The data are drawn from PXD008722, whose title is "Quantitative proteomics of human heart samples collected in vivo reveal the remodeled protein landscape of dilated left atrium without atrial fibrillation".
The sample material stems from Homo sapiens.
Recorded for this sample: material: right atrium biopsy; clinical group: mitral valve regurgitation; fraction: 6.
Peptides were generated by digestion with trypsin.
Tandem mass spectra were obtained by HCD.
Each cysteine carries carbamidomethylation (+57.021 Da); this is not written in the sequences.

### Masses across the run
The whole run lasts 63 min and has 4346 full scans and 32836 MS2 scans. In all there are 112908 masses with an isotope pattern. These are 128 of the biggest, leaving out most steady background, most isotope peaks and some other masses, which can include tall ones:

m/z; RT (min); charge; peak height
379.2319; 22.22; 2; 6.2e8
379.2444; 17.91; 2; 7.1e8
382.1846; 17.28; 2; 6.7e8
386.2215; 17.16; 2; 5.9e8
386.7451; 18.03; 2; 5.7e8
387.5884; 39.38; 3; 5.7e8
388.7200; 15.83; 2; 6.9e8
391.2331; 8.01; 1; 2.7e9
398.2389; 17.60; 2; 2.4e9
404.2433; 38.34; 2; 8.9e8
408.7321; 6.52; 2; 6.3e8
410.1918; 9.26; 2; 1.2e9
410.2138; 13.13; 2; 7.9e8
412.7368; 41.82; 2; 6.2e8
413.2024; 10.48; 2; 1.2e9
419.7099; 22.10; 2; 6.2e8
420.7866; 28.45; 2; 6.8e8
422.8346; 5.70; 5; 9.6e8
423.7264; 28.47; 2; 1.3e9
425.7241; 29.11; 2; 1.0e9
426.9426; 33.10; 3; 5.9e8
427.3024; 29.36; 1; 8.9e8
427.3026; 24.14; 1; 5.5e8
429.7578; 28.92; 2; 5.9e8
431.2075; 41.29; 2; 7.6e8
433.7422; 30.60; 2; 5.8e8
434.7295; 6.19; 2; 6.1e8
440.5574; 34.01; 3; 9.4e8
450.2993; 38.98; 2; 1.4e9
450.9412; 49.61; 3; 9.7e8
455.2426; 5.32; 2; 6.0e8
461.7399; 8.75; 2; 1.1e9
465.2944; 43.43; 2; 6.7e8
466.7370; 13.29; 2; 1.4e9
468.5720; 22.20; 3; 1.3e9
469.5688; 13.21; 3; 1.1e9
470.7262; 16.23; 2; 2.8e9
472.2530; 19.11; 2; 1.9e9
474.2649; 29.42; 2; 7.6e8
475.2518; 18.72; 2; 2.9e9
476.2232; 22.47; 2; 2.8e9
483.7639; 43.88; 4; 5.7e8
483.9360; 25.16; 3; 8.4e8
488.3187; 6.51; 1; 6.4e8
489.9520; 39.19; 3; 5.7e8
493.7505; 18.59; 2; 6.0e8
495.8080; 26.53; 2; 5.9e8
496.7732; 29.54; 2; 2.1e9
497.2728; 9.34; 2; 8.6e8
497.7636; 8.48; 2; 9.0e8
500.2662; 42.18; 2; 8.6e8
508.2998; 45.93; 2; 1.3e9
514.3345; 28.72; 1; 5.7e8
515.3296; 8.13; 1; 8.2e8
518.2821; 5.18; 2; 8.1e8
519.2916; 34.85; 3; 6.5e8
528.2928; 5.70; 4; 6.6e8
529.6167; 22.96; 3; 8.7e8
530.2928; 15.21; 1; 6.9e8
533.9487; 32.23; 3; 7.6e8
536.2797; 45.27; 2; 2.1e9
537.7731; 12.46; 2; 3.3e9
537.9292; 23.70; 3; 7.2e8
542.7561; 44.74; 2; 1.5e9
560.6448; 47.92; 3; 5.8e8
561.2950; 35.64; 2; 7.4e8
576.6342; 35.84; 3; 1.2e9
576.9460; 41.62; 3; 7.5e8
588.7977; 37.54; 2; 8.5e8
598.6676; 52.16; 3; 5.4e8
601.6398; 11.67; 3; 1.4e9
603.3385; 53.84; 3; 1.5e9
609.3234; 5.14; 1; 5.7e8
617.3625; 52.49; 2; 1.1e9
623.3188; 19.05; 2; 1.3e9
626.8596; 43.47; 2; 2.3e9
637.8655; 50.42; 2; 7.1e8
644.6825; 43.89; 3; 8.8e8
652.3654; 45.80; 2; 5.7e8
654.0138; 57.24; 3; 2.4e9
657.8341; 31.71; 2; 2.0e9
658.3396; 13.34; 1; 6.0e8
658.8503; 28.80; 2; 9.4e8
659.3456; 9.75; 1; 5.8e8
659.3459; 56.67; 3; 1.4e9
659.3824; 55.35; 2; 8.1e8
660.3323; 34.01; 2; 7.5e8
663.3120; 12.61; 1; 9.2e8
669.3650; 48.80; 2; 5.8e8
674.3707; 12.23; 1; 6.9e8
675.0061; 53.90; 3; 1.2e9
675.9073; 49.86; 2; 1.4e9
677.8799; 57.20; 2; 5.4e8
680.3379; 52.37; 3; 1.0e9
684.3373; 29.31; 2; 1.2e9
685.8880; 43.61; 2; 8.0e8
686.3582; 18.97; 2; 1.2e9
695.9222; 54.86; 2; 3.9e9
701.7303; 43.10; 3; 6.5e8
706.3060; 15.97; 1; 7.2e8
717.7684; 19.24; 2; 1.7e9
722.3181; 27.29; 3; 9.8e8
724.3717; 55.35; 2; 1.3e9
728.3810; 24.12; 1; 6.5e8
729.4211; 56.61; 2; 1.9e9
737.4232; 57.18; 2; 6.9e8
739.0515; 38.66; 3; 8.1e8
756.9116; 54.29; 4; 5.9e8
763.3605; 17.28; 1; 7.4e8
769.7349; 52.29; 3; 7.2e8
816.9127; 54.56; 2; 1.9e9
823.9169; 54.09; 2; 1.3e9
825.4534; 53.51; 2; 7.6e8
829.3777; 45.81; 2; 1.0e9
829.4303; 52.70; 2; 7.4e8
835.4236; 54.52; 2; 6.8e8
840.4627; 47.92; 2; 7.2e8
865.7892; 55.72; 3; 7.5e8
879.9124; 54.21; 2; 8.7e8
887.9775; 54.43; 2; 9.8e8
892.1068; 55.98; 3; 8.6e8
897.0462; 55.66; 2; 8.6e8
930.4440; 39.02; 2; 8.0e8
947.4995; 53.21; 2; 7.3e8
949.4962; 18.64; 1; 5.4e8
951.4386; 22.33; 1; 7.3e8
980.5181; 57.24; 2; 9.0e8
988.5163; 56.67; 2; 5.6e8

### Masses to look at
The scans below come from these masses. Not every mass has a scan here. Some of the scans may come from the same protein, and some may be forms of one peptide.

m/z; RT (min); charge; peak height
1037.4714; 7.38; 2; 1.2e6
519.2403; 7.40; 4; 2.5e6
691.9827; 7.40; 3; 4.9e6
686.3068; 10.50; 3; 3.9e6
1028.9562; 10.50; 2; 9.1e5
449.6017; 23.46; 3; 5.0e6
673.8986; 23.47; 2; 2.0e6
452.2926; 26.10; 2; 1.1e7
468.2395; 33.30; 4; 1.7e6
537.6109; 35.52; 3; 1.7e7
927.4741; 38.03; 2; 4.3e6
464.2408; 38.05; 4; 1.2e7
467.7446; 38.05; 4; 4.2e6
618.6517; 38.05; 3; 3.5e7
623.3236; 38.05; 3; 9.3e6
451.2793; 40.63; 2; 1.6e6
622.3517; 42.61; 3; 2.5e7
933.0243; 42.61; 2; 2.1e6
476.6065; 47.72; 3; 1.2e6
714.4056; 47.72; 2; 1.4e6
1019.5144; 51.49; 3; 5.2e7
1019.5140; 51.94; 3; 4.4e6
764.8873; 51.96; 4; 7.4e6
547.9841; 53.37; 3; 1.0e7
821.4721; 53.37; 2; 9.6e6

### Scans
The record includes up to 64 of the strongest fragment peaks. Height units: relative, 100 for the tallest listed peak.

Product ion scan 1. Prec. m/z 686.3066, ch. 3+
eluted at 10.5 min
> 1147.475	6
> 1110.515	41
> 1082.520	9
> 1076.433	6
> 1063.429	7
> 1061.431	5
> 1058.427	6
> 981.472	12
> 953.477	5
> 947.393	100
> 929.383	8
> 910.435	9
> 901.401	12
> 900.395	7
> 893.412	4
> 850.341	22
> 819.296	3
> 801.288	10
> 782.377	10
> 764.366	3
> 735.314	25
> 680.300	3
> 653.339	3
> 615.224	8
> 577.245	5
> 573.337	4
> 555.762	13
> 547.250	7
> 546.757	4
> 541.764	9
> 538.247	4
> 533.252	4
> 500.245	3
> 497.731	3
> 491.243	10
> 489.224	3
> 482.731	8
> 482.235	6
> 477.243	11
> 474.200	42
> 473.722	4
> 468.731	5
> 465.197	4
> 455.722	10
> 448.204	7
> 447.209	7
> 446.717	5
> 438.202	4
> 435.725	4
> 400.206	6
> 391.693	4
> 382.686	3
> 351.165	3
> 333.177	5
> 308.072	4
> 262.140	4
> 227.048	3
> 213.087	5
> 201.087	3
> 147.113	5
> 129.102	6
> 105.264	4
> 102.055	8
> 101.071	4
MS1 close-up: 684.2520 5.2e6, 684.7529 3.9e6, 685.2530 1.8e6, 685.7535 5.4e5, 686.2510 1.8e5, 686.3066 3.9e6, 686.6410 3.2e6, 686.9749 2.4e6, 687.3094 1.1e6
Interpreted peaks: 101.07 [Imm-Q]; 102.06 [Imm-E]; 129.10 [y1-H2O]; 147.11 [y1]; 201.09 [internal AE]; 213.09 [internal PD]; 262.14 [y2]; 333.18 [y3]; 351.17 [b3-NH3]; 382.69 [b6-H2O 2+]; 391.69 [b6 2+]; 446.72 [b7-H2O 2+]; 447.21 [b7-NH3 2+]; 448.20 [y4]; 455.72 [b7 2+]; 465.20 [y9-H2O 2+]; 474.20 [y9 2+]; 482.24 [b8-H2O 2+]; 482.73 [b8-NH3 2+]; 491.24 [b8 2+]; 546.76 [b9-H2O 2+]; 547.25 [b9-NH3 2+]; 555.76 [b9 2+]; 577.25 [y5]; 615.22 [internal PDGTED]; 653.34 [b5]; 680.30 [precursor-H2O 3+]; 735.31 [y7]; 764.37 [b6-H2O]; 782.38 [b6]; 850.34 [y8]; 893.41 [b7-NH3]; 910.44 [b7]; 929.38 [y9-H2O]; 947.39 [y9]; 953.48 [a8]; 981.47 [b8]; 1058.43 [y10-H2O]; 1076.43 [y10]; 1082.52 [a9]; 1110.52 [b9]; 1147.48 [y11]
Putative peptide: (pyro)-QKQREEQAEPDGTEDADK
Certainty: 99%

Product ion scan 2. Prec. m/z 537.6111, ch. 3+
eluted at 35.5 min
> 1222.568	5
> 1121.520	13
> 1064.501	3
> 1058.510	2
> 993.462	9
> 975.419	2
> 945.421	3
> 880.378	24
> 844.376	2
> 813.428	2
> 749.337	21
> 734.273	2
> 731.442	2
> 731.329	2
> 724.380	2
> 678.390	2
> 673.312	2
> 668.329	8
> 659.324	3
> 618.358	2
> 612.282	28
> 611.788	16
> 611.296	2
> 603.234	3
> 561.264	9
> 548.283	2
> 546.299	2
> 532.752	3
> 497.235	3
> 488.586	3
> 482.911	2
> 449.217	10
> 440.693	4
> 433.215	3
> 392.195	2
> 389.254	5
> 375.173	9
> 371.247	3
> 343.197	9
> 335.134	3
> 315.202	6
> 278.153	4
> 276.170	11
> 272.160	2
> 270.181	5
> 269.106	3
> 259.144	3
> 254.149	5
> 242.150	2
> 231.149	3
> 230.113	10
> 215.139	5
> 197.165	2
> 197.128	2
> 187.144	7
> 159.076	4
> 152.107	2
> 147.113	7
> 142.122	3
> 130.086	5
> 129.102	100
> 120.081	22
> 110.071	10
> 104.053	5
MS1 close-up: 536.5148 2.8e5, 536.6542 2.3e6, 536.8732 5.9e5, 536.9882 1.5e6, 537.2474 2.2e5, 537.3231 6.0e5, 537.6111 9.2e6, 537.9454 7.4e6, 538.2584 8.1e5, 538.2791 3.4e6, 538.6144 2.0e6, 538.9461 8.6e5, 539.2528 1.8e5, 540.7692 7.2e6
Interpreted peaks: 104.05 [Imm-M]; 110.07 [Imm-H]; 120.08 [Imm-F]; 129.10 [y1-H2O]; 130.09 [y1-NH3]; 147.11 [y1]; 187.14 [a2]; 197.13 [b2-H2O]; 215.14 [b2]; 254.15 [b3-H2O]; 272.16 [b3]; 276.17 [y2-H2O]; 315.20 [a4]; 343.20 [b4]; 659.32 [b12 2+]; 724.38 [b7]; 1058.51 [b10]
Putative peptide: LTGAIMHYGNMKFK
Certainty: 60%
Other contenders: LTGAIM(ox)HFGNMKFK 35%

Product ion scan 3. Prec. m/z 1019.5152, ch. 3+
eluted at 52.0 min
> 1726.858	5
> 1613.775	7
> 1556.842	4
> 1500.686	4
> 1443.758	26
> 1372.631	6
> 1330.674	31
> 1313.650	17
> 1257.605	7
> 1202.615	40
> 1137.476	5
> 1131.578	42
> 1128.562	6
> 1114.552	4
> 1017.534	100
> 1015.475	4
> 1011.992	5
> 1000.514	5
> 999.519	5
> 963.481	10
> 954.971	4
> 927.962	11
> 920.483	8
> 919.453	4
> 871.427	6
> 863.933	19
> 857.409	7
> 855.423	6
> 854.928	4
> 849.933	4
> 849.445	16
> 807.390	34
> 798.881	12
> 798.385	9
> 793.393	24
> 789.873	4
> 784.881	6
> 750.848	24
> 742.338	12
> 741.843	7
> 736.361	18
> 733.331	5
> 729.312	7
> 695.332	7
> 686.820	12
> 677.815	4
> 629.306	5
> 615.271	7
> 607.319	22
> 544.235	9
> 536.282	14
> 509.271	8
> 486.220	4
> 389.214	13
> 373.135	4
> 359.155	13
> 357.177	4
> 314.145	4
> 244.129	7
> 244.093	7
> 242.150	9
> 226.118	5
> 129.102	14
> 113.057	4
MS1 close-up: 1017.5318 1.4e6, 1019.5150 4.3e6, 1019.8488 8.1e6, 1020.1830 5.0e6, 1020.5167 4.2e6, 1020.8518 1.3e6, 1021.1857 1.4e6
Interpreted peaks: 129.10 [y1-H2O]; 226.12 [b2-H2O]; 242.15 [internal QI]; 244.09 [internal DQ]; 244.13 [b2]; 314.15 [internal QAN]; 357.18 [internal DQI]; 359.16 [b3]; 373.14 [internal EDQ]; 389.21 [y4]; 486.22 [internal LEDQ]; 509.27 [y10 2+]; 536.28 [y5]; 544.24 [b5]; 607.32 [y6]; 615.27 [b6]; 629.31 [b12 2+]; 677.82 [b13-H2O 2+]; 686.82 [b13 2+]; 729.31 [b7]; 736.36 [y7]; 741.84 [b14-H2O 2+]; 742.34 [b14-NH3 2+]; 750.85 [b14 2+]; 798.39 [b15-H2O 2+]; 798.88 [b15-NH3 2+]; 807.39 [b15 2+]; 849.45 [y8]; 854.93 [b16-H2O 2+]; 855.42 [b16-NH3 2+]; 857.41 [b8]; 863.93 [b16 2+]; 919.45 [b17-NH3 2+]; 920.48 [y9]; 927.96 [b17 2+]; 954.97 [b18-NH3 2+]; 963.48 [b18 2+]; 999.52 [y10-H2O]; 1000.51 [y10-NH3]; 1011.99 [b19-NH3 2+]; 1015.48 [b10]; 1017.53 [y10]; 1114.55 [y11-NH3]; 1128.56 [b11]; 1131.58 [y11]; 1202.62 [y12]; 1257.61 [b12]; 1313.65 [y13-NH3]; 1330.67 [y13]; 1372.63 [b13]; 1443.76 [y14]; 1500.69 [b14]; 1556.84 [y15]; 1613.78 [b15]; 1726.86 [b16]
Putative peptide: KDN(deam)ANANKGTLEDQIIQANPALEAFGNAK
Certainty: 85%
Other contenders: KDNAN(deam)ANKGTLEDQIIQANPALEAFGNAK 10%

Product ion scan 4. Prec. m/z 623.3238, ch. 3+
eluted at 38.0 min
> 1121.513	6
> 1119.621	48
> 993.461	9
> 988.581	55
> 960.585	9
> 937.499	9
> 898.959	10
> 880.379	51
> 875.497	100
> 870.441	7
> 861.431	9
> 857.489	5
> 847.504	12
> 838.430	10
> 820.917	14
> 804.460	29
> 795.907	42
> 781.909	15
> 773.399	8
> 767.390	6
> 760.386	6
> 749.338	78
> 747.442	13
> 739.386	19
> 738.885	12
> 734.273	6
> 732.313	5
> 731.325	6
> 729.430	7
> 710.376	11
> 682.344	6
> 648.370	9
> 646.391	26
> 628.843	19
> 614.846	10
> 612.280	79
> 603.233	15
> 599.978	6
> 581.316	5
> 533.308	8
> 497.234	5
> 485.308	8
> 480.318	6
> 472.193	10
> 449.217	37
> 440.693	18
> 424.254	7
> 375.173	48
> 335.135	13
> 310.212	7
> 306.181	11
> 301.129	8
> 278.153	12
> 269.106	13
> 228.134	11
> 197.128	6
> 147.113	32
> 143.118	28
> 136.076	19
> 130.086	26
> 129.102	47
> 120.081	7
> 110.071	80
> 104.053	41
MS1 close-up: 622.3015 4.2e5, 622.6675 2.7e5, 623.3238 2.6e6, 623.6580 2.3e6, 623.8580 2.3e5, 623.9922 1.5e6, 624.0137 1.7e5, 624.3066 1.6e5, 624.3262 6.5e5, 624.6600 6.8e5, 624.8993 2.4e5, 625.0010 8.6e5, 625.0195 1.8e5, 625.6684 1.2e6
Interpreted peaks: 104.05 [Imm-M]; 110.07 [Imm-H]; 129.10 [y1-H2O]; 130.09 [y1-NH3]; 136.08 [Imm-Y]; 147.11 [y1]; 228.13 [b3]; 269.11 [internal MH]; 278.15 [y2]; 301.13 [internal HY]; 306.18 [internal YK(me)]; 335.14 [internal YGN]; 375.17 [y6 2+]; 440.69 [y7 2+]; 449.22 [y4]; 472.19 [internal HYGN]; 497.23 [y8 2+]; 533.31 [b5]; 612.28 [y5]; 628.84 [b12 2+]; 646.39 [b6]; 710.38 [b13 2+]; 729.43 [b7-H2O]; 732.31 [y6-NH3]; 738.89 [b14 2+]; 739.39 [y13 2+]; 747.44 [b7]; 749.34 [y6]; 795.91 [b15 2+]; 804.46 [b8]; 820.92 [y14 2+]; 847.50 [a9]; 857.49 [b9-H2O]; 861.43 [b16 2+]; 875.50 [b9]; 880.38 [y7]; 898.96 [y16 2+]; 960.59 [a10]; 988.58 [b10]; 993.46 [y8]; 1119.62 [b11]; 1121.51 [y10]
Putative peptide: AGVYK(me)LTGAIMHYGNMK
Certainty: 90%

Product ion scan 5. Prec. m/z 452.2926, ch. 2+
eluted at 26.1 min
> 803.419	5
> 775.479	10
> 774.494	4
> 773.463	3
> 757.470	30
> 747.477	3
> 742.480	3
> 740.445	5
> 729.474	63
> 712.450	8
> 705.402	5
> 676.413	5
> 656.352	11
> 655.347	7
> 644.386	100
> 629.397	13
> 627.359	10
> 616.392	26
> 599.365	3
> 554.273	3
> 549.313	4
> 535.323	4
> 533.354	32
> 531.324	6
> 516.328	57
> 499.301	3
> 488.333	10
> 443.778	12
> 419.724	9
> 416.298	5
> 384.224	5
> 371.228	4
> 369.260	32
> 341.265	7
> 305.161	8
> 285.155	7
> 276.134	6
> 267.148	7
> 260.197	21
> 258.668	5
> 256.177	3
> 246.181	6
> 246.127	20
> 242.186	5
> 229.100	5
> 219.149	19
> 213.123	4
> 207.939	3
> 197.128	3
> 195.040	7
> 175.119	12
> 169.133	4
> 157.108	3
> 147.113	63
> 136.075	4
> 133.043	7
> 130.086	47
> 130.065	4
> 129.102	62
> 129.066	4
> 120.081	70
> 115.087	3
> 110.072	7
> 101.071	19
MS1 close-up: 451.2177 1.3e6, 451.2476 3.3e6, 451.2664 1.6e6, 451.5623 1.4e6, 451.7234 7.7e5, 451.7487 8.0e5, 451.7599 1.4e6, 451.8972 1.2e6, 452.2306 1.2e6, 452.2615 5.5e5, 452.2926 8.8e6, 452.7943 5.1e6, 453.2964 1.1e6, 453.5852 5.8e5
Interpreted peaks: 101.07 [Imm-Q]; 120.08 [Imm-F]; 129.10 [y1-H2O]; 130.09 [y1-NH3]; 147.11 [y1]; 242.19 [y2-H2O]; 256.18 [b2]; 258.67 [b4 2+]; 260.20 [y2]; 276.13 [internal FQ]; 341.27 [a3]; 369.26 [b3]; 371.23 [y3-NH3]; 443.78 [precursor-NH3 2+]; 488.33 [a4]; 499.30 [b4-NH3]; 516.33 [b4]; 535.32 [y4]; 616.39 [a5]; 627.36 [b5-NH3]; 644.39 [b5]; 729.47 [a6]; 740.45 [b6-NH3]; 747.48 [y6]; 757.47 [b6]
Putative peptide: RVIFQLK
Certainty: 99%

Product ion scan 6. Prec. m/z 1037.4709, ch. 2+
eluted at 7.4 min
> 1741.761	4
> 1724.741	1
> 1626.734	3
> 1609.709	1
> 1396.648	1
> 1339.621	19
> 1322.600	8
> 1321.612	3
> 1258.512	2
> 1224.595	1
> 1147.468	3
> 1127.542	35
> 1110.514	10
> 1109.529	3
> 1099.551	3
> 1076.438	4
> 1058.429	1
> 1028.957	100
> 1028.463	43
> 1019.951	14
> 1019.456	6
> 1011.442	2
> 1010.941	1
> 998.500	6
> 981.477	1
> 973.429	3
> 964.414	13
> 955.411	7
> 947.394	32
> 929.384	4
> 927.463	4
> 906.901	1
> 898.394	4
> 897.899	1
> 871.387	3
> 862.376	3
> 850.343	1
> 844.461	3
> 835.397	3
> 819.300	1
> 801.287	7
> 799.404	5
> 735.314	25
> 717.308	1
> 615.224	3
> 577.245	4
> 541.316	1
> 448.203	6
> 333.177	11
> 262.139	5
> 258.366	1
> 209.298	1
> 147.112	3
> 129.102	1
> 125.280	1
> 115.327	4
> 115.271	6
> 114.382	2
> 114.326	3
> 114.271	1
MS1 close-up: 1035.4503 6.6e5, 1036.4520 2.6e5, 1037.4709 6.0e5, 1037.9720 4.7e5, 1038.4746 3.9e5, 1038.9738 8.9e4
Relative to scan 1, the neutral mass is about 17.03 Da heavier. The peaks in common include scan 1's y3, y4, y5, y7, y8, y9, y10 and y11. Shifted by that mass: that scan's b6 to 799.40, b7 to 927.46, b8 to 998.50, b9 to 1127.54.
Interpreted peaks: 129.10 [y1-H2O]; 147.11 [y1]; 262.14 [y2]; 333.18 [y3]; 448.20 [y4]; 541.32 [b4]; 577.25 [y5]; 615.22 [internal PDGTED]; 717.31 [y7-H2O]; 735.31 [y7]; 799.40 [b6]; 850.34 [y8]; 862.38 [b15-H2O 2+]; 871.39 [b15 2+]; 897.90 [b16-H2O 2+]; 898.39 [b16-NH3 2+]; 906.90 [b16 2+]; 927.46 [b7]; 929.38 [y9-H2O]; 947.39 [y9]; 955.41 [b17-H2O 2+]; 964.41 [b17 2+]; 981.48 [b8-NH3]; 998.50 [b8]; 1028.46 [precursor-H2O 2+]; 1028.96 [precursor-NH3 2+]; 1058.43 [y10-H2O]; 1076.44 [y10]; 1099.55 [a9]; 1109.53 [b9-H2O]; 1110.51 [b9-NH3]; 1127.54 [b9]; 1147.47 [y11]; 1224.60 [b10]; 1258.51 [y12-NH3]; 1321.61 [b11-H2O]; 1322.60 [b11-NH3]; 1339.62 [b11]; 1396.65 [b12]; 1609.71 [b14-NH3]; 1626.73 [b14]; 1724.74 [b15-NH3]; 1741.76 [b15]
Putative peptide: QKQREEQAEPDGTEDADK
Certainty: 99%

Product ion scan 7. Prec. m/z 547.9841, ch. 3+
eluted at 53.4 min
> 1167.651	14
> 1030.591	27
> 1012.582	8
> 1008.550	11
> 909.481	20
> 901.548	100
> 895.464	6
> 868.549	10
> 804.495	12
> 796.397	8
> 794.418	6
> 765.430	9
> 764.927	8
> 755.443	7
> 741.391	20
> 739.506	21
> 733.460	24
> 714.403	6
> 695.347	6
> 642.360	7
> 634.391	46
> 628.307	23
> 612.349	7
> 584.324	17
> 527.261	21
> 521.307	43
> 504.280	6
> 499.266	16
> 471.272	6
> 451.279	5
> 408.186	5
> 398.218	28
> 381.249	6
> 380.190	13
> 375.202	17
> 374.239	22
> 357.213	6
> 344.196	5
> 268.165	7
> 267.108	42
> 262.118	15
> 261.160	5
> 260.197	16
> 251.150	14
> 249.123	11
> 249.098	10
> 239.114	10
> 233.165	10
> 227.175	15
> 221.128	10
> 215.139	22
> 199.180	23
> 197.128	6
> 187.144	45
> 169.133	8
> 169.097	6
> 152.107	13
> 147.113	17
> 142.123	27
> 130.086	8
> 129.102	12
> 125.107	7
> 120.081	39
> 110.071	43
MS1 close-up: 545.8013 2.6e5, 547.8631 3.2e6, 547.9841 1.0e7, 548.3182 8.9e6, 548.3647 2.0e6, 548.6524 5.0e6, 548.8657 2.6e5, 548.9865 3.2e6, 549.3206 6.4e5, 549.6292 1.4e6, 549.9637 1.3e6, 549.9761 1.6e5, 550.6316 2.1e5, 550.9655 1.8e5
Interpreted peaks: 110.07 [Imm-H]; 120.08 [Imm-F]; 129.10 [y1-H2O]; 130.09 [y1-NH3]; 147.11 [y1]; 169.10 [internal PA]; 187.14 [a2]; 197.13 [b2-H2O]; 215.14 [b2]; 221.13 [internal TF-CO]; 239.11 [internal HE-CO]; 249.10 [internal HE-H2O]; 249.12 [internal TF]; 251.15 [internal LH]; 260.20 [y2]; 261.16 [y4 2+]; 262.12 [internal FN]; 267.11 [internal HE]; 268.17 [internal PAV]; 344.20 [b3-H2O]; 357.21 [y3-NH3]; 374.24 [y3]; 375.20 [internal LFN]; 380.19 [internal LHE]; 381.25 [internal PAVL]; 398.22 [internal FLH]; 451.28 [y8 2+]; 499.27 [internal TFLH]; 504.28 [y4-NH3]; 521.31 [y4]; 527.26 [internal FLHE]; 584.32 [y10 2+]; 612.35 [b5]; 634.39 [y5]; 642.36 [internal PAVLFN]; 714.40 [y12 2+]; 733.46 [y6]; 741.39 [b6]; 764.93 [y13 2+]; 765.43 [y13 2+ 13C]; 804.50 [y7]; 901.55 [y8]; 909.48 [b8]; 1008.55 [b9]; 1012.58 [y9-H2O]; 1030.59 [y9]; 1167.65 [y10]
Putative peptide: LTFLHEPAVLFNLK
Certainty: 99%

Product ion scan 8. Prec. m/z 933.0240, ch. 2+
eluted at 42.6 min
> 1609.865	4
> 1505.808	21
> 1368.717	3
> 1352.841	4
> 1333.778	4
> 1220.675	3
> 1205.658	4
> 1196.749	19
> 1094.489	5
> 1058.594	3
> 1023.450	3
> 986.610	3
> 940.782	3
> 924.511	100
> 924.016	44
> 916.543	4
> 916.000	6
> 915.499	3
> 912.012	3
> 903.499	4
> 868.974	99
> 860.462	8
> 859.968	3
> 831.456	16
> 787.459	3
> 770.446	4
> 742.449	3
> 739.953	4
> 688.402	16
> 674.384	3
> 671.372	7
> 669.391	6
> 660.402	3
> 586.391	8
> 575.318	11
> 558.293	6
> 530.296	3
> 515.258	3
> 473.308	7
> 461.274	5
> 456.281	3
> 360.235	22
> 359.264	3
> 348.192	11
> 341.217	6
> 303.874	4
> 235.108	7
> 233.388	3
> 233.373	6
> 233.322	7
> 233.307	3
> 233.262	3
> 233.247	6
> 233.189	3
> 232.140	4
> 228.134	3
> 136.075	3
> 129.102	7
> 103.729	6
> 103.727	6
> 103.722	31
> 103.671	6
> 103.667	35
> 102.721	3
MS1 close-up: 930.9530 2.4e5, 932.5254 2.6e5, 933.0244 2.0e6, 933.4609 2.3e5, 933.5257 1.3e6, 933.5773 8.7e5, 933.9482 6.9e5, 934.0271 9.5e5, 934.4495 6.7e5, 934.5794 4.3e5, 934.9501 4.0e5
Interpreted peaks: 129.10 [y1-H2O]; 136.08 [Imm-Y]; 341.22 [internal VIQ]; 360.24 [y3]; 515.26 [y5-NH3]; 575.32 [b10 2+]; 831.46 [b15 2+]; 859.97 [b16 2+]; 924.02 [precursor-H2O 2+]; 924.51 [precursor-NH3 2+]; 1058.59 [y11]; 1205.66 [y12]; 1220.68 [b11]; 1368.72 [y13]; 1505.81 [b14]; 1609.87 [y15]
Putative peptide: RVIQYFASIAAIGDRGK
Certainty: 99%

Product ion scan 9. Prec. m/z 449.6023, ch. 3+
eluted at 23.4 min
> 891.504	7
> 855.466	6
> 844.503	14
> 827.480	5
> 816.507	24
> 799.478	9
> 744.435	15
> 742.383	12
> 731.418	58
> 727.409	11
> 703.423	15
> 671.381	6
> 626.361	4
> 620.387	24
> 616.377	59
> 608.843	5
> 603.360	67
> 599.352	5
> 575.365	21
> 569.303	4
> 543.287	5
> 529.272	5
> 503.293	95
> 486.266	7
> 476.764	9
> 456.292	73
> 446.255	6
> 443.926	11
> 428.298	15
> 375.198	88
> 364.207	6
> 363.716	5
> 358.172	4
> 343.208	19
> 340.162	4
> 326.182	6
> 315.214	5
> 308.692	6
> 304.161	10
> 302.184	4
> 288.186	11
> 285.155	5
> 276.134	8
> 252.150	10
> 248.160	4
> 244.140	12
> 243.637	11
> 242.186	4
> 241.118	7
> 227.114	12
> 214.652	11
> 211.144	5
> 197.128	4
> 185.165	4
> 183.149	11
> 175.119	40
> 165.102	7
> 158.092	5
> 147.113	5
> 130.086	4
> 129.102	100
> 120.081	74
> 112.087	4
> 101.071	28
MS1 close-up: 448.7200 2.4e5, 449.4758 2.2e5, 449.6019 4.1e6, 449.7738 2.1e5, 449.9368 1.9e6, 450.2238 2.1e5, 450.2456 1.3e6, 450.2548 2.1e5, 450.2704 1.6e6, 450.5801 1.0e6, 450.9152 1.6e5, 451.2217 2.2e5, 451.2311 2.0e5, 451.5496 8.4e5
Interpreted peaks: 101.07 [Imm-Q]; 112.09 [Imm-R-NH3]; 120.08 [Imm-F]; 158.09 [y1-NH3]; 175.12 [y1]; 227.11 [b2-NH3]; 242.19 [internal LK]; 243.64 [y4-NH3 2+]; 244.14 [b2]; 252.15 [y4 2+]; 276.13 [internal FQ]; 302.18 [b5 2+]; 304.16 [y2]; 308.69 [y5 2+]; 315.21 [a3]; 326.18 [b3-NH3]; 343.21 [b3]; 358.17 [y3-NH3]; 363.72 [y6-H2O 2+]; 364.21 [y6-NH3 2+]; 375.20 [y3]; 428.30 [a4]; 443.93 [precursor-NH3 3+]; 446.26 [y7 2+]; 456.29 [b4]; 486.27 [y4-NH3]; 503.29 [y4]; 575.37 [a5]; 599.35 [y5-NH3]; 603.36 [b5]; 616.38 [y5]; 703.42 [a6]; 727.41 [y6-NH3]; 731.42 [b6]; 744.44 [y6]; 816.51 [a7]; 827.48 [b7-NH3]; 844.50 [b7]; 891.50 [y7]
Putative peptide: SRVIFQLKAER
Certainty: 99%

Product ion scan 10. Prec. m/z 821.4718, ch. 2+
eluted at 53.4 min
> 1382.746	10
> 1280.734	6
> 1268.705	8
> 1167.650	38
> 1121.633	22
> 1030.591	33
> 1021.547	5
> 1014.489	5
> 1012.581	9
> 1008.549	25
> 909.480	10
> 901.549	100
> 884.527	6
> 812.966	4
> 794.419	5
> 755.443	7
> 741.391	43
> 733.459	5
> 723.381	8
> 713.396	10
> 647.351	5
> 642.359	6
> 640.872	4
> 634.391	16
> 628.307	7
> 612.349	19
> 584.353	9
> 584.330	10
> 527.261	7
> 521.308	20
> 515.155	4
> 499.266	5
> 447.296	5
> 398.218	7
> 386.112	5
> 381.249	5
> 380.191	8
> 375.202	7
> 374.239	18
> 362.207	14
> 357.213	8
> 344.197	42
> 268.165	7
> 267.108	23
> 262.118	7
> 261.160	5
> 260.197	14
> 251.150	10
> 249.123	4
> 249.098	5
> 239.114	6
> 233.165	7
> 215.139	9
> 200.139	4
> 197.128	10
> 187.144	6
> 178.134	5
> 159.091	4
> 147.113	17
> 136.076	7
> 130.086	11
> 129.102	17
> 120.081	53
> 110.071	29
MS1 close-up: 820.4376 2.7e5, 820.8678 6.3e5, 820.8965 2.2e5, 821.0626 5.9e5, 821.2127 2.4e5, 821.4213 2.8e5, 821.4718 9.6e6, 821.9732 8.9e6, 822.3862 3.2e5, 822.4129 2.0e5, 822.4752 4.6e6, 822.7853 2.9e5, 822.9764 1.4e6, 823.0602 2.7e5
Same neutral mass as scan 7, at another charge and at about the same time. The peaks in common include scan 7's y3, y4, y5, y6, y8, y9, y10 and y10 2+.
Interpreted peaks: 110.07 [Imm-H]; 120.08 [Imm-F]; 129.10 [y1-H2O]; 130.09 [y1-NH3]; 147.11 [y1]; 187.14 [a2]; 197.13 [b2-H2O]; 215.14 [b2]; 233.17 [internal FL-CO]; 239.11 [internal HE-CO]; 249.10 [internal HE-H2O]; 249.12 [internal TF]; 251.15 [internal LH]; 260.20 [y2]; 261.16 [internal FL]; 262.12 [internal FN]; 267.11 [internal HE]; 268.17 [internal PAV]; 344.20 [b3-H2O]; 357.21 [y3-NH3]; 362.21 [b3]; 374.24 [y3]; 375.20 [internal LFN]; 380.19 [internal LHE]; 381.25 [internal PAVL]; 398.22 [internal FLH]; 499.27 [internal TFLH]; 521.31 [y4]; 527.26 [internal FLHE]; 584.33 [y10 2+]; 584.35 [a5]; 612.35 [b5]; 634.39 [y5]; 640.87 [y11 2+]; 642.36 [internal PAVLFN]; 713.40 [a6]; 723.38 [b6-H2O]; 733.46 [y6]; 741.39 [b6]; 884.53 [y8-NH3]; 901.55 [y8]; 909.48 [b8]; 1008.55 [b9]; 1012.58 [y9-H2O]; 1030.59 [y9]; 1121.63 [b10]; 1167.65 [y10]; 1268.71 [b11]; 1280.73 [y11]; 1382.75 [b12]
Putative peptide: LTFLHEPAVLFNLK
Certainty: 99%

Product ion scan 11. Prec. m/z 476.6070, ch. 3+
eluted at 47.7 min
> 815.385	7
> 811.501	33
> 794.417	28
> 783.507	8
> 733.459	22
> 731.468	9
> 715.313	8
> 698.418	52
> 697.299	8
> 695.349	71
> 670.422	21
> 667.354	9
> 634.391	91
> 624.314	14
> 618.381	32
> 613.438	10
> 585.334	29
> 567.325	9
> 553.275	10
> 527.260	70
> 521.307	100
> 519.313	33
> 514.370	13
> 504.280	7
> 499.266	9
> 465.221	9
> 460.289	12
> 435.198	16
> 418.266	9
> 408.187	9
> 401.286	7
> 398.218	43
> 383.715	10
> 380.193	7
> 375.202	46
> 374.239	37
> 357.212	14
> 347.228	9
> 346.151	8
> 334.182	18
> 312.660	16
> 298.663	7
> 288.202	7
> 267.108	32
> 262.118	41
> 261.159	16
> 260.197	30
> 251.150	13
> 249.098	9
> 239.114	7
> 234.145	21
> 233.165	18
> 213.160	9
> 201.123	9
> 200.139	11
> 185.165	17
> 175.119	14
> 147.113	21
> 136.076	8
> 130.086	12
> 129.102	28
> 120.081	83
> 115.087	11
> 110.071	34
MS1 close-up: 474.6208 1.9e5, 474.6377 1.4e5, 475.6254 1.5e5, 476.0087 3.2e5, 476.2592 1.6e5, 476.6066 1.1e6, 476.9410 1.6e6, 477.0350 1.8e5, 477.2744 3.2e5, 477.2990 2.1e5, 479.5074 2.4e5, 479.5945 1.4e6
Relative to scan 10, this peptide measures about 214.13 Da lighter. Shared peaks include scan 10's y1, y2, y3, y4, y5 and y6. Shifted by that mass: that scan's b5 to 398.22 (b3 here), b6 to 527.26 (b4 here), b8 to 695.35 (b6 here), b9 to 794.42 (b7 here).
Interpreted peaks: 110.07 [Imm-H]; 120.08 [Imm-F]; 129.10 [y1-H2O]; 130.09 [y1-NH3]; 147.11 [y1]; 185.17 [internal VL-CO]; 213.16 [internal VL]; 233.17 [a2]; 239.11 [internal HE-CO]; 249.10 [internal HE-H2O]; 251.15 [internal LH]; 260.20 [y2]; 261.16 [b2]; 262.12 [internal FN]; 267.11 [internal HE]; 312.66 [b5 2+]; 357.21 [y3-NH3]; 374.24 [y3]; 375.20 [internal LFN]; 380.19 [internal LHE]; 398.22 [b3]; 435.20 [internal HEPA]; 499.27 [a4]; 504.28 [y4-NH3]; 521.31 [y4]; 527.26 [b4]; 624.31 [b5]; 634.39 [y5]; 667.35 [a6]; 695.35 [b6]; 733.46 [y6]; 794.42 [b7]
Putative peptide: FLHEPAVLFNLK
Certainty: 99%

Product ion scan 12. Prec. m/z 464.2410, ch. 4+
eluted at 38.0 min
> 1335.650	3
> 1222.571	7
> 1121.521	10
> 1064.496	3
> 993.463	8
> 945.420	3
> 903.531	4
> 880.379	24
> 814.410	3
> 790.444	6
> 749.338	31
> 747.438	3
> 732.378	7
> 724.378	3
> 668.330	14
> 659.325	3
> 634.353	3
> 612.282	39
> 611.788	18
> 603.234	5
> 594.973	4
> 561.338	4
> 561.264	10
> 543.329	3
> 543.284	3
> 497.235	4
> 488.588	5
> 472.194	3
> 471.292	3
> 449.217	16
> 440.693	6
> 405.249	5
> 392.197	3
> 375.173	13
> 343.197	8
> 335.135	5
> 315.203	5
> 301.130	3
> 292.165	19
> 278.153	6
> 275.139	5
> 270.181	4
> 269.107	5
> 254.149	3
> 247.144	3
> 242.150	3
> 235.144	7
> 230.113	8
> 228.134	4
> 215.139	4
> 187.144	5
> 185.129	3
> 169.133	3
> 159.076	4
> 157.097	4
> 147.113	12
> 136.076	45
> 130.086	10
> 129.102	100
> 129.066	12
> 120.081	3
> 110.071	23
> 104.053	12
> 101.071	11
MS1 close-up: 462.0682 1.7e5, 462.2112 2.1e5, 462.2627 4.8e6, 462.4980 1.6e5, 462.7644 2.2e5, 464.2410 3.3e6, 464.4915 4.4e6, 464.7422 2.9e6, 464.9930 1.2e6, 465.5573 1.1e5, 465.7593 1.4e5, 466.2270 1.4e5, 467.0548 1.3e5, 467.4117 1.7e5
Against scan 4, this peptide measures about 14.01 Da lighter. The peaks in common include that scan's y5, y6, y6 2+, y7, y7 2+, y8, y8 2+ and y10. Moved by the same mass, divided by the ion's charge: that scan's b8 to 790.44, y13 2+ to 732.38.
Interpreted peaks: 101.07 [a2]; 104.05 [Imm-M]; 110.07 [Imm-H]; 129.07 [b2]; 129.10 [y1-H2O]; 130.09 [y1-NH3]; 136.08 [Imm-Y]; 147.11 [y1]; 157.10 [internal GV]; 159.08 [internal TG]; 185.13 [internal AI]; 187.14 [internal LT-CO]; 215.14 [internal LT]; 228.13 [b3]; 230.11 [internal TGA]; 242.15 [internal GAI]; 269.11 [internal MH]; 278.15 [y2]; 292.17 [internal YK]; 301.13 [internal HY]; 335.14 [internal YGN]; 343.20 [internal LTGA]; 375.17 [y6 2+]; 392.20 [y3]; 405.25 [internal YKL]; 440.69 [y7 2+]; 449.22 [y4]; 472.19 [internal HYGN]; 488.59 [y13 3+]; 497.24 [y8 2+]; 561.26 [y10 2+]; 594.97 [y16 3+]; 611.79 [y11 2+]; 612.28 [y5]; 659.33 [y12-H2O 2+]; 668.33 [y12 2+]; 732.38 [y13 2+]; 749.34 [y6]; 790.44 [b8]; 880.38 [y7]; 993.46 [y8]; 1064.50 [y9]; 1121.52 [y10]; 1222.57 [y11]; 1335.65 [y12]
Putative peptide: AGVYKLTGAIMHYGNMK
Certainty: 99%

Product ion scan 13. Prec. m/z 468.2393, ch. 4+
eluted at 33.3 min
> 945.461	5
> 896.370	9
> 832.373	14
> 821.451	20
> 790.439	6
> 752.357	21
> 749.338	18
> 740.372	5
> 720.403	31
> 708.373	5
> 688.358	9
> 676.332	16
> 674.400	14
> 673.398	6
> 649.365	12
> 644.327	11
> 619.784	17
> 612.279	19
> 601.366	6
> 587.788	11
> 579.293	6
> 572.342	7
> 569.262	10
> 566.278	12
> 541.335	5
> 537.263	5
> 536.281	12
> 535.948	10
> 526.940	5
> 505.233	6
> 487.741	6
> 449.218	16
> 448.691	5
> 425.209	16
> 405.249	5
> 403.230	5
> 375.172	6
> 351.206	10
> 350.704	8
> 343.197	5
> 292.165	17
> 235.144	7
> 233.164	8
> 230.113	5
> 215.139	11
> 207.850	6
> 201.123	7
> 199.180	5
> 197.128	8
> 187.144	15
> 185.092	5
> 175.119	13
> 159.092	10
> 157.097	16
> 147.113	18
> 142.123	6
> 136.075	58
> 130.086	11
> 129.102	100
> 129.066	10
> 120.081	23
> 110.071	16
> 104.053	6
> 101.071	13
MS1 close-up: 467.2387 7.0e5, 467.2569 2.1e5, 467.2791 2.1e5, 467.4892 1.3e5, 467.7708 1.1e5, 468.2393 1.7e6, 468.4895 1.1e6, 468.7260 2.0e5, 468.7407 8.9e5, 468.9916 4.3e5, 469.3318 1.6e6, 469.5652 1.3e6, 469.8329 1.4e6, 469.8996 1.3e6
Relative to scan 12, this peptide measures about 15.99 Da heavier. The peaks in common include scan 12's b2, b8, y1, y4, y5, y6 and y6 2+. Moved by the same mass, divided by the ion's charge: scan 12's y7 to 896.37, y7 2+ to 448.69, y8 2+ to 505.23, y10 2+ to 569.26, y11 2+ to 619.78.
Interpreted peaks: 101.07 [a2]; 104.05 [Imm-M]; 110.07 [Imm-H]; 129.07 [b2]; 129.10 [y1-H2O]; 130.09 [y1-NH3]; 136.08 [Imm-Y]; 147.11 [y1]; 230.11 [internal TGA]; 343.20 [internal LTGA]; 375.17 [y6 2+]; 405.25 [internal YKL]; 448.69 [y7 2+]; 449.22 [y4]; 505.23 [y8 2+]; 537.26 [y10-CH4SO 2+]; 569.26 [y10 2+]; 587.79 [y11-CH4SO 2+]; 612.28 [y5]; 619.78 [y11 2+]; 644.33 [y12-CH4SO 2+]; 676.33 [y12 2+]; 708.37 [y13-CH4SO 2+]; 740.37 [y13 2+]; 749.34 [y6]; 790.44 [b8]; 832.37 [y7-CH4SO]; 896.37 [y7]; 945.46 [y8-CH4SO]
Putative peptide: AGVYKLTGAIM(ox)HYGNMK
Certainty: 99%

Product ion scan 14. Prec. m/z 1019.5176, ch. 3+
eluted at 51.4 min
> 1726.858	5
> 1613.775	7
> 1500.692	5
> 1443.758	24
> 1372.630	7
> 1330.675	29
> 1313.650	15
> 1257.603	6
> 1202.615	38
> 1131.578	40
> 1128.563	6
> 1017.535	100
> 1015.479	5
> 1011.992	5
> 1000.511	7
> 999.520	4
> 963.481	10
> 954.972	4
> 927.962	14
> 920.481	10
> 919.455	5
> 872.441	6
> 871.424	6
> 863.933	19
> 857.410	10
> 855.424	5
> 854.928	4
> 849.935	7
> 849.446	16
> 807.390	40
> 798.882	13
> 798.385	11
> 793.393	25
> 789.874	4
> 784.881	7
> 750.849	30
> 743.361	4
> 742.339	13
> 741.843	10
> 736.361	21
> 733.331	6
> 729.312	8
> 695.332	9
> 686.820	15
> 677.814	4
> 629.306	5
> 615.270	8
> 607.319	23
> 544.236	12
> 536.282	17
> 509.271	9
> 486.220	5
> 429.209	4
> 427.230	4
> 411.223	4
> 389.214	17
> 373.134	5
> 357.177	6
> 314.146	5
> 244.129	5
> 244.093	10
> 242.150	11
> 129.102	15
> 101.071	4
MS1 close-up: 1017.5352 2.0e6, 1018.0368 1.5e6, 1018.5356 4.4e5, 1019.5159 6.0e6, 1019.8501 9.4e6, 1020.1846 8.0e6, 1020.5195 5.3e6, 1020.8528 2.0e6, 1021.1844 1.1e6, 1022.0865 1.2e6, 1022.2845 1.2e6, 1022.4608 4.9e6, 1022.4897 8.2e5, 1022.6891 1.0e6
Same precursor as scan 3. A modification may sit on another residue here, which would move the fragments between the two sites. Recurring here: that scan's y8, y9, y10, y10 2+, y11, y12, y13 and y14.
Interpreted peaks: 101.07 [Imm-Q]; 129.10 [y1-H2O]; 242.15 [internal QI]; 244.09 [internal DQ]; 244.13 [b2]; 314.15 [internal QAN]; 357.18 [internal DQI]; 373.13 [internal EDQ]; 389.21 [y4]; 411.22 [internal PALE]; 427.23 [internal IQAN]; 429.21 [b4]; 486.22 [internal LEDQ]; 509.27 [y10 2+]; 536.28 [y5]; 544.24 [b5]; 607.32 [y6]; 615.27 [b6]; 629.31 [b12 2+]; 677.81 [b13-H2O 2+]; 686.82 [b13 2+]; 729.31 [b7]; 736.36 [y7]; 741.84 [b14-H2O 2+]; 742.34 [b14-NH3 2+]; 750.85 [b14 2+]; 798.39 [b15-H2O 2+]; 798.88 [b15-NH3 2+]; 807.39 [b15 2+]; 849.45 [y8]; 854.93 [b16-H2O 2+]; 855.42 [b16-NH3 2+]; 857.41 [b8]; 863.93 [b16 2+]; 919.46 [b17-NH3 2+]; 920.48 [y9]; 927.96 [b17 2+]; 954.97 [b18-NH3 2+]; 963.48 [b18 2+]; 999.52 [y10-H2O]; 1000.51 [y10-NH3]; 1011.99 [b19-NH3 2+]; 1015.48 [b10]; 1017.54 [y10]; 1128.56 [b11]; 1131.58 [y11]; 1202.62 [y12]; 1257.60 [b12]; 1313.65 [y13-NH3]; 1330.68 [y13]; 1372.63 [b13]; 1443.76 [y14]; 1500.69 [b14]; 1613.78 [b15]; 1726.86 [b16]
Putative peptide: KDNAN(deam)ANKGTLEDQIIQANPALEAFGNAK
Certainty: 80%
Other contenders: KDN(deam)ANANKGTLEDQIIQANPALEAFGNAK 15%

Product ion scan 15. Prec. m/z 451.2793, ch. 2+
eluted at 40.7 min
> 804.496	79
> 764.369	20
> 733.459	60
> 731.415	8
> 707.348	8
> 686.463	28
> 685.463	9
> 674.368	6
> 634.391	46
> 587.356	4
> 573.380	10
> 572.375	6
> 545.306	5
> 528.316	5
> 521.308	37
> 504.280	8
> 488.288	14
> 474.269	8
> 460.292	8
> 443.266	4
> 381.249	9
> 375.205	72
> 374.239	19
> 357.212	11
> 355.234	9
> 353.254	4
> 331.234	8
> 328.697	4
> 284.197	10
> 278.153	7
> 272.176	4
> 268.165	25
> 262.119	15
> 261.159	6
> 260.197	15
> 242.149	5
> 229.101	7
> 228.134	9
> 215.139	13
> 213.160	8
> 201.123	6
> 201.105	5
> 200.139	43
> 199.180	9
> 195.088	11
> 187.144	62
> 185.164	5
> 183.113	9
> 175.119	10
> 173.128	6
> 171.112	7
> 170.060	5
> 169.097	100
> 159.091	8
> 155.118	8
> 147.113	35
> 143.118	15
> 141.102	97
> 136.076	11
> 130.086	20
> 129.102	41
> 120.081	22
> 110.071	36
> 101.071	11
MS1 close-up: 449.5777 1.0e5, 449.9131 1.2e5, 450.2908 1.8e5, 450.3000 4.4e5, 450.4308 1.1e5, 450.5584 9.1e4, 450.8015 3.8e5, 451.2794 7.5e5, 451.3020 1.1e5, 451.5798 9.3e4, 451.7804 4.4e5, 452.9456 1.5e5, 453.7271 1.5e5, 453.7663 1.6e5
Relative to scan 11, this peptide measures about 526.26 Da lighter. Shared peaks include scan 11's y1, y2, y3, y4, y5 and y6. Shifted by that mass: scan 11's b6 to 169.10 (b2 here), b7 to 268.17 (b3 here).
Interpreted peaks: 120.08 [Imm-F]; 129.10 [y1-H2O]; 130.09 [y1-NH3]; 141.10 [a2]; 143.12 [internal AV-CO]; 147.11 [y1]; 169.10 [b2]; 171.11 [internal AV]; 185.16 [internal VL-CO]; 200.14 [internal NL-CO]; 213.16 [internal VL]; 228.13 [internal NL]; 260.20 [y2]; 261.16 [y4 2+]; 262.12 [internal FN]; 268.17 [b3]; 284.20 [internal AVL]; 353.25 [a4]; 357.21 [y3-NH3]; 374.24 [y3]; 375.21 [internal LFN]; 381.25 [b4]; 474.27 [internal VLFN]; 488.29 [internal LFNL]; 504.28 [y4-NH3]; 521.31 [y4]; 528.32 [b5]; 634.39 [y5]; 733.46 [y6]; 804.50 [y7]
Putative peptide: PAVLFNLK
Certainty: 99%

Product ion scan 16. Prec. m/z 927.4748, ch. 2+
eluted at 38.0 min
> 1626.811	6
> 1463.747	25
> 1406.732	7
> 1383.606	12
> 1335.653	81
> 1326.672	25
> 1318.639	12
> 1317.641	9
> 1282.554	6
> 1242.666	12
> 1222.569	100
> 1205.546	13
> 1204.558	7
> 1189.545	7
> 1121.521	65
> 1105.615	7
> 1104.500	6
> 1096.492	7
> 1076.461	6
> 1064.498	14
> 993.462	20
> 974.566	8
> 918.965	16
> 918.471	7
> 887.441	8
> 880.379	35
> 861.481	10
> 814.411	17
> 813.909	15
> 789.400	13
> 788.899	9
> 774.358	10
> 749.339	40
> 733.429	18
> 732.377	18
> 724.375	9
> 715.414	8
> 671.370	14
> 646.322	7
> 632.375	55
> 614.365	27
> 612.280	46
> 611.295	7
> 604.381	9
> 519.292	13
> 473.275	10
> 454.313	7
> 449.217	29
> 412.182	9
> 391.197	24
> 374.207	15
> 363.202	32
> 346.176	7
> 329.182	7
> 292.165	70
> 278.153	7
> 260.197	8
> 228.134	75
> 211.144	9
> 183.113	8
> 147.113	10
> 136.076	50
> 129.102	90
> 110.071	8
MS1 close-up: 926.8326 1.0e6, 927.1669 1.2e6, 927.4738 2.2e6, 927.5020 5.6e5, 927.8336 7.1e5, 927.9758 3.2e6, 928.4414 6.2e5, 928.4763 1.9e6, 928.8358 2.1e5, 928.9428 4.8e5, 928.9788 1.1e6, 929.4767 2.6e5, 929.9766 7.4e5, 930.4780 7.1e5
The same neutral mass as scan 12, at another charge and at about the same time. The peaks in common include that scan's y6, y7, y8, y9, y10, y11, y12 and y13 2+.
Interpreted peaks: 110.07 [Imm-H]; 129.10 [y1-H2O]; 136.08 [Imm-Y]; 147.11 [y1]; 228.13 [b3]; 278.15 [y2]; 292.17 [internal YK]; 363.20 [a4]; 391.20 [b4]; 449.22 [y4]; 519.29 [b5]; 604.38 [a6]; 612.28 [y5]; 614.37 [b6-H2O]; 632.38 [b6]; 715.41 [b7-H2O]; 732.38 [y13 2+]; 733.43 [b7]; 749.34 [y6]; 788.90 [b15 2+]; 789.40 [b15 2+ 13C]; 813.91 [y14 2+]; 814.41 [y14 2+ 13C]; 861.48 [b9]; 880.38 [y7]; 918.47 [precursor-H2O 2+]; 918.97 [precursor-NH3 2+]; 974.57 [b10]; 993.46 [y8]; 1064.50 [y9]; 1104.50 [y10-NH3]; 1105.62 [b11]; 1121.52 [y10]; 1204.56 [y11-H2O]; 1205.55 [y11-NH3]; 1222.57 [y11]; 1242.67 [b12]; 1317.64 [y12-H2O]; 1318.64 [y12-H2O 13C]; 1335.65 [y12]; 1463.75 [y13]; 1626.81 [y14]
Putative peptide: AGVYKLTGAIMHYGNMK
Certainty: 99%

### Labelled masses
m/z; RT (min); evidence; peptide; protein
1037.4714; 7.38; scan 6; QKQREEQAEPDGTEDADK; MYH6
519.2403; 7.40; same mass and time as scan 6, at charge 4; QKQREEQAEPDGTEDADK; MYH6
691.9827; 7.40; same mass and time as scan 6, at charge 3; QKQREEQAEPDGTEDADK; MYH6
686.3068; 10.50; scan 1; (pyro)-QKQREEQAEPDGTEDADK; MYH6
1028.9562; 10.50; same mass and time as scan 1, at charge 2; (pyro)-QKQREEQAEPDGTEDADK; MYH6
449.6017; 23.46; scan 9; SRVIFQLKAER; MYH6 (or a close relative)
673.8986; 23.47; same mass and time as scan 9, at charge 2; SRVIFQLKAER; MYH6 (or a close relative)
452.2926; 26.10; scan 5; RVIFQLK; MYH6 (or a close relative)
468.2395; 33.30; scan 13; AGVYKLTGAIM(ox)HYGNMK; MYH6
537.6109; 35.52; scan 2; LTGAIMHYGNMKFK (uncertain); MYH6, if the peptide is right
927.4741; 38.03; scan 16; AGVYKLTGAIMHYGNMK; MYH6
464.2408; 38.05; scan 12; AGVYKLTGAIMHYGNMK; MYH6
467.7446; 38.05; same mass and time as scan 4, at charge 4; AGVYK(me)LTGAIMHYGNMK; MYH6
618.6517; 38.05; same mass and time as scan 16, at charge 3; AGVYKLTGAIMHYGNMK; MYH6
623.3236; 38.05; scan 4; AGVYK(me)LTGAIMHYGNMK; MYH6
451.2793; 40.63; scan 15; PAVLFNLK; MYH6
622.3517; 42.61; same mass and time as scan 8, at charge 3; RVIQYFASIAAIGDRGK; MYH6
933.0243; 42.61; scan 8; RVIQYFASIAAIGDRGK; MYH6
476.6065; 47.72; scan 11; FLHEPAVLFNLK; MYH6
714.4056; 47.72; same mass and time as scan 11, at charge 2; FLHEPAVLFNLK; MYH6
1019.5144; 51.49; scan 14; KDNAN(deam)ANKGTLEDQIIQANPALEAFGNAK (site uncertain); MYH6
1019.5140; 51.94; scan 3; KDN(deam)ANANKGTLEDQIIQANPALEAFGNAK (site uncertain); MYH6
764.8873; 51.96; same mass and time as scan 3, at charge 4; KDN(deam)ANANKGTLEDQIIQANPALEAFGNAK (site uncertain); MYH6
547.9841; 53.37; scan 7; LTFLHEPAVLFNLK; MYH6
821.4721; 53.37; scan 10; LTFLHEPAVLFNLK; MYH6

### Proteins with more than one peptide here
- Scans 1, 3, 4, 5, 6, 7, 8, 9, 10, 11, 12, 13, 14, 15 and 16: 9 peptides of Myosin-6 (MYH6, P13533). These scans cover residues 93-106, 190-235, 272-282, 348-364 and 367-384 of its 1939 residues. 2 of the peptides could also come from a close relative. Scan 2 may belong here too.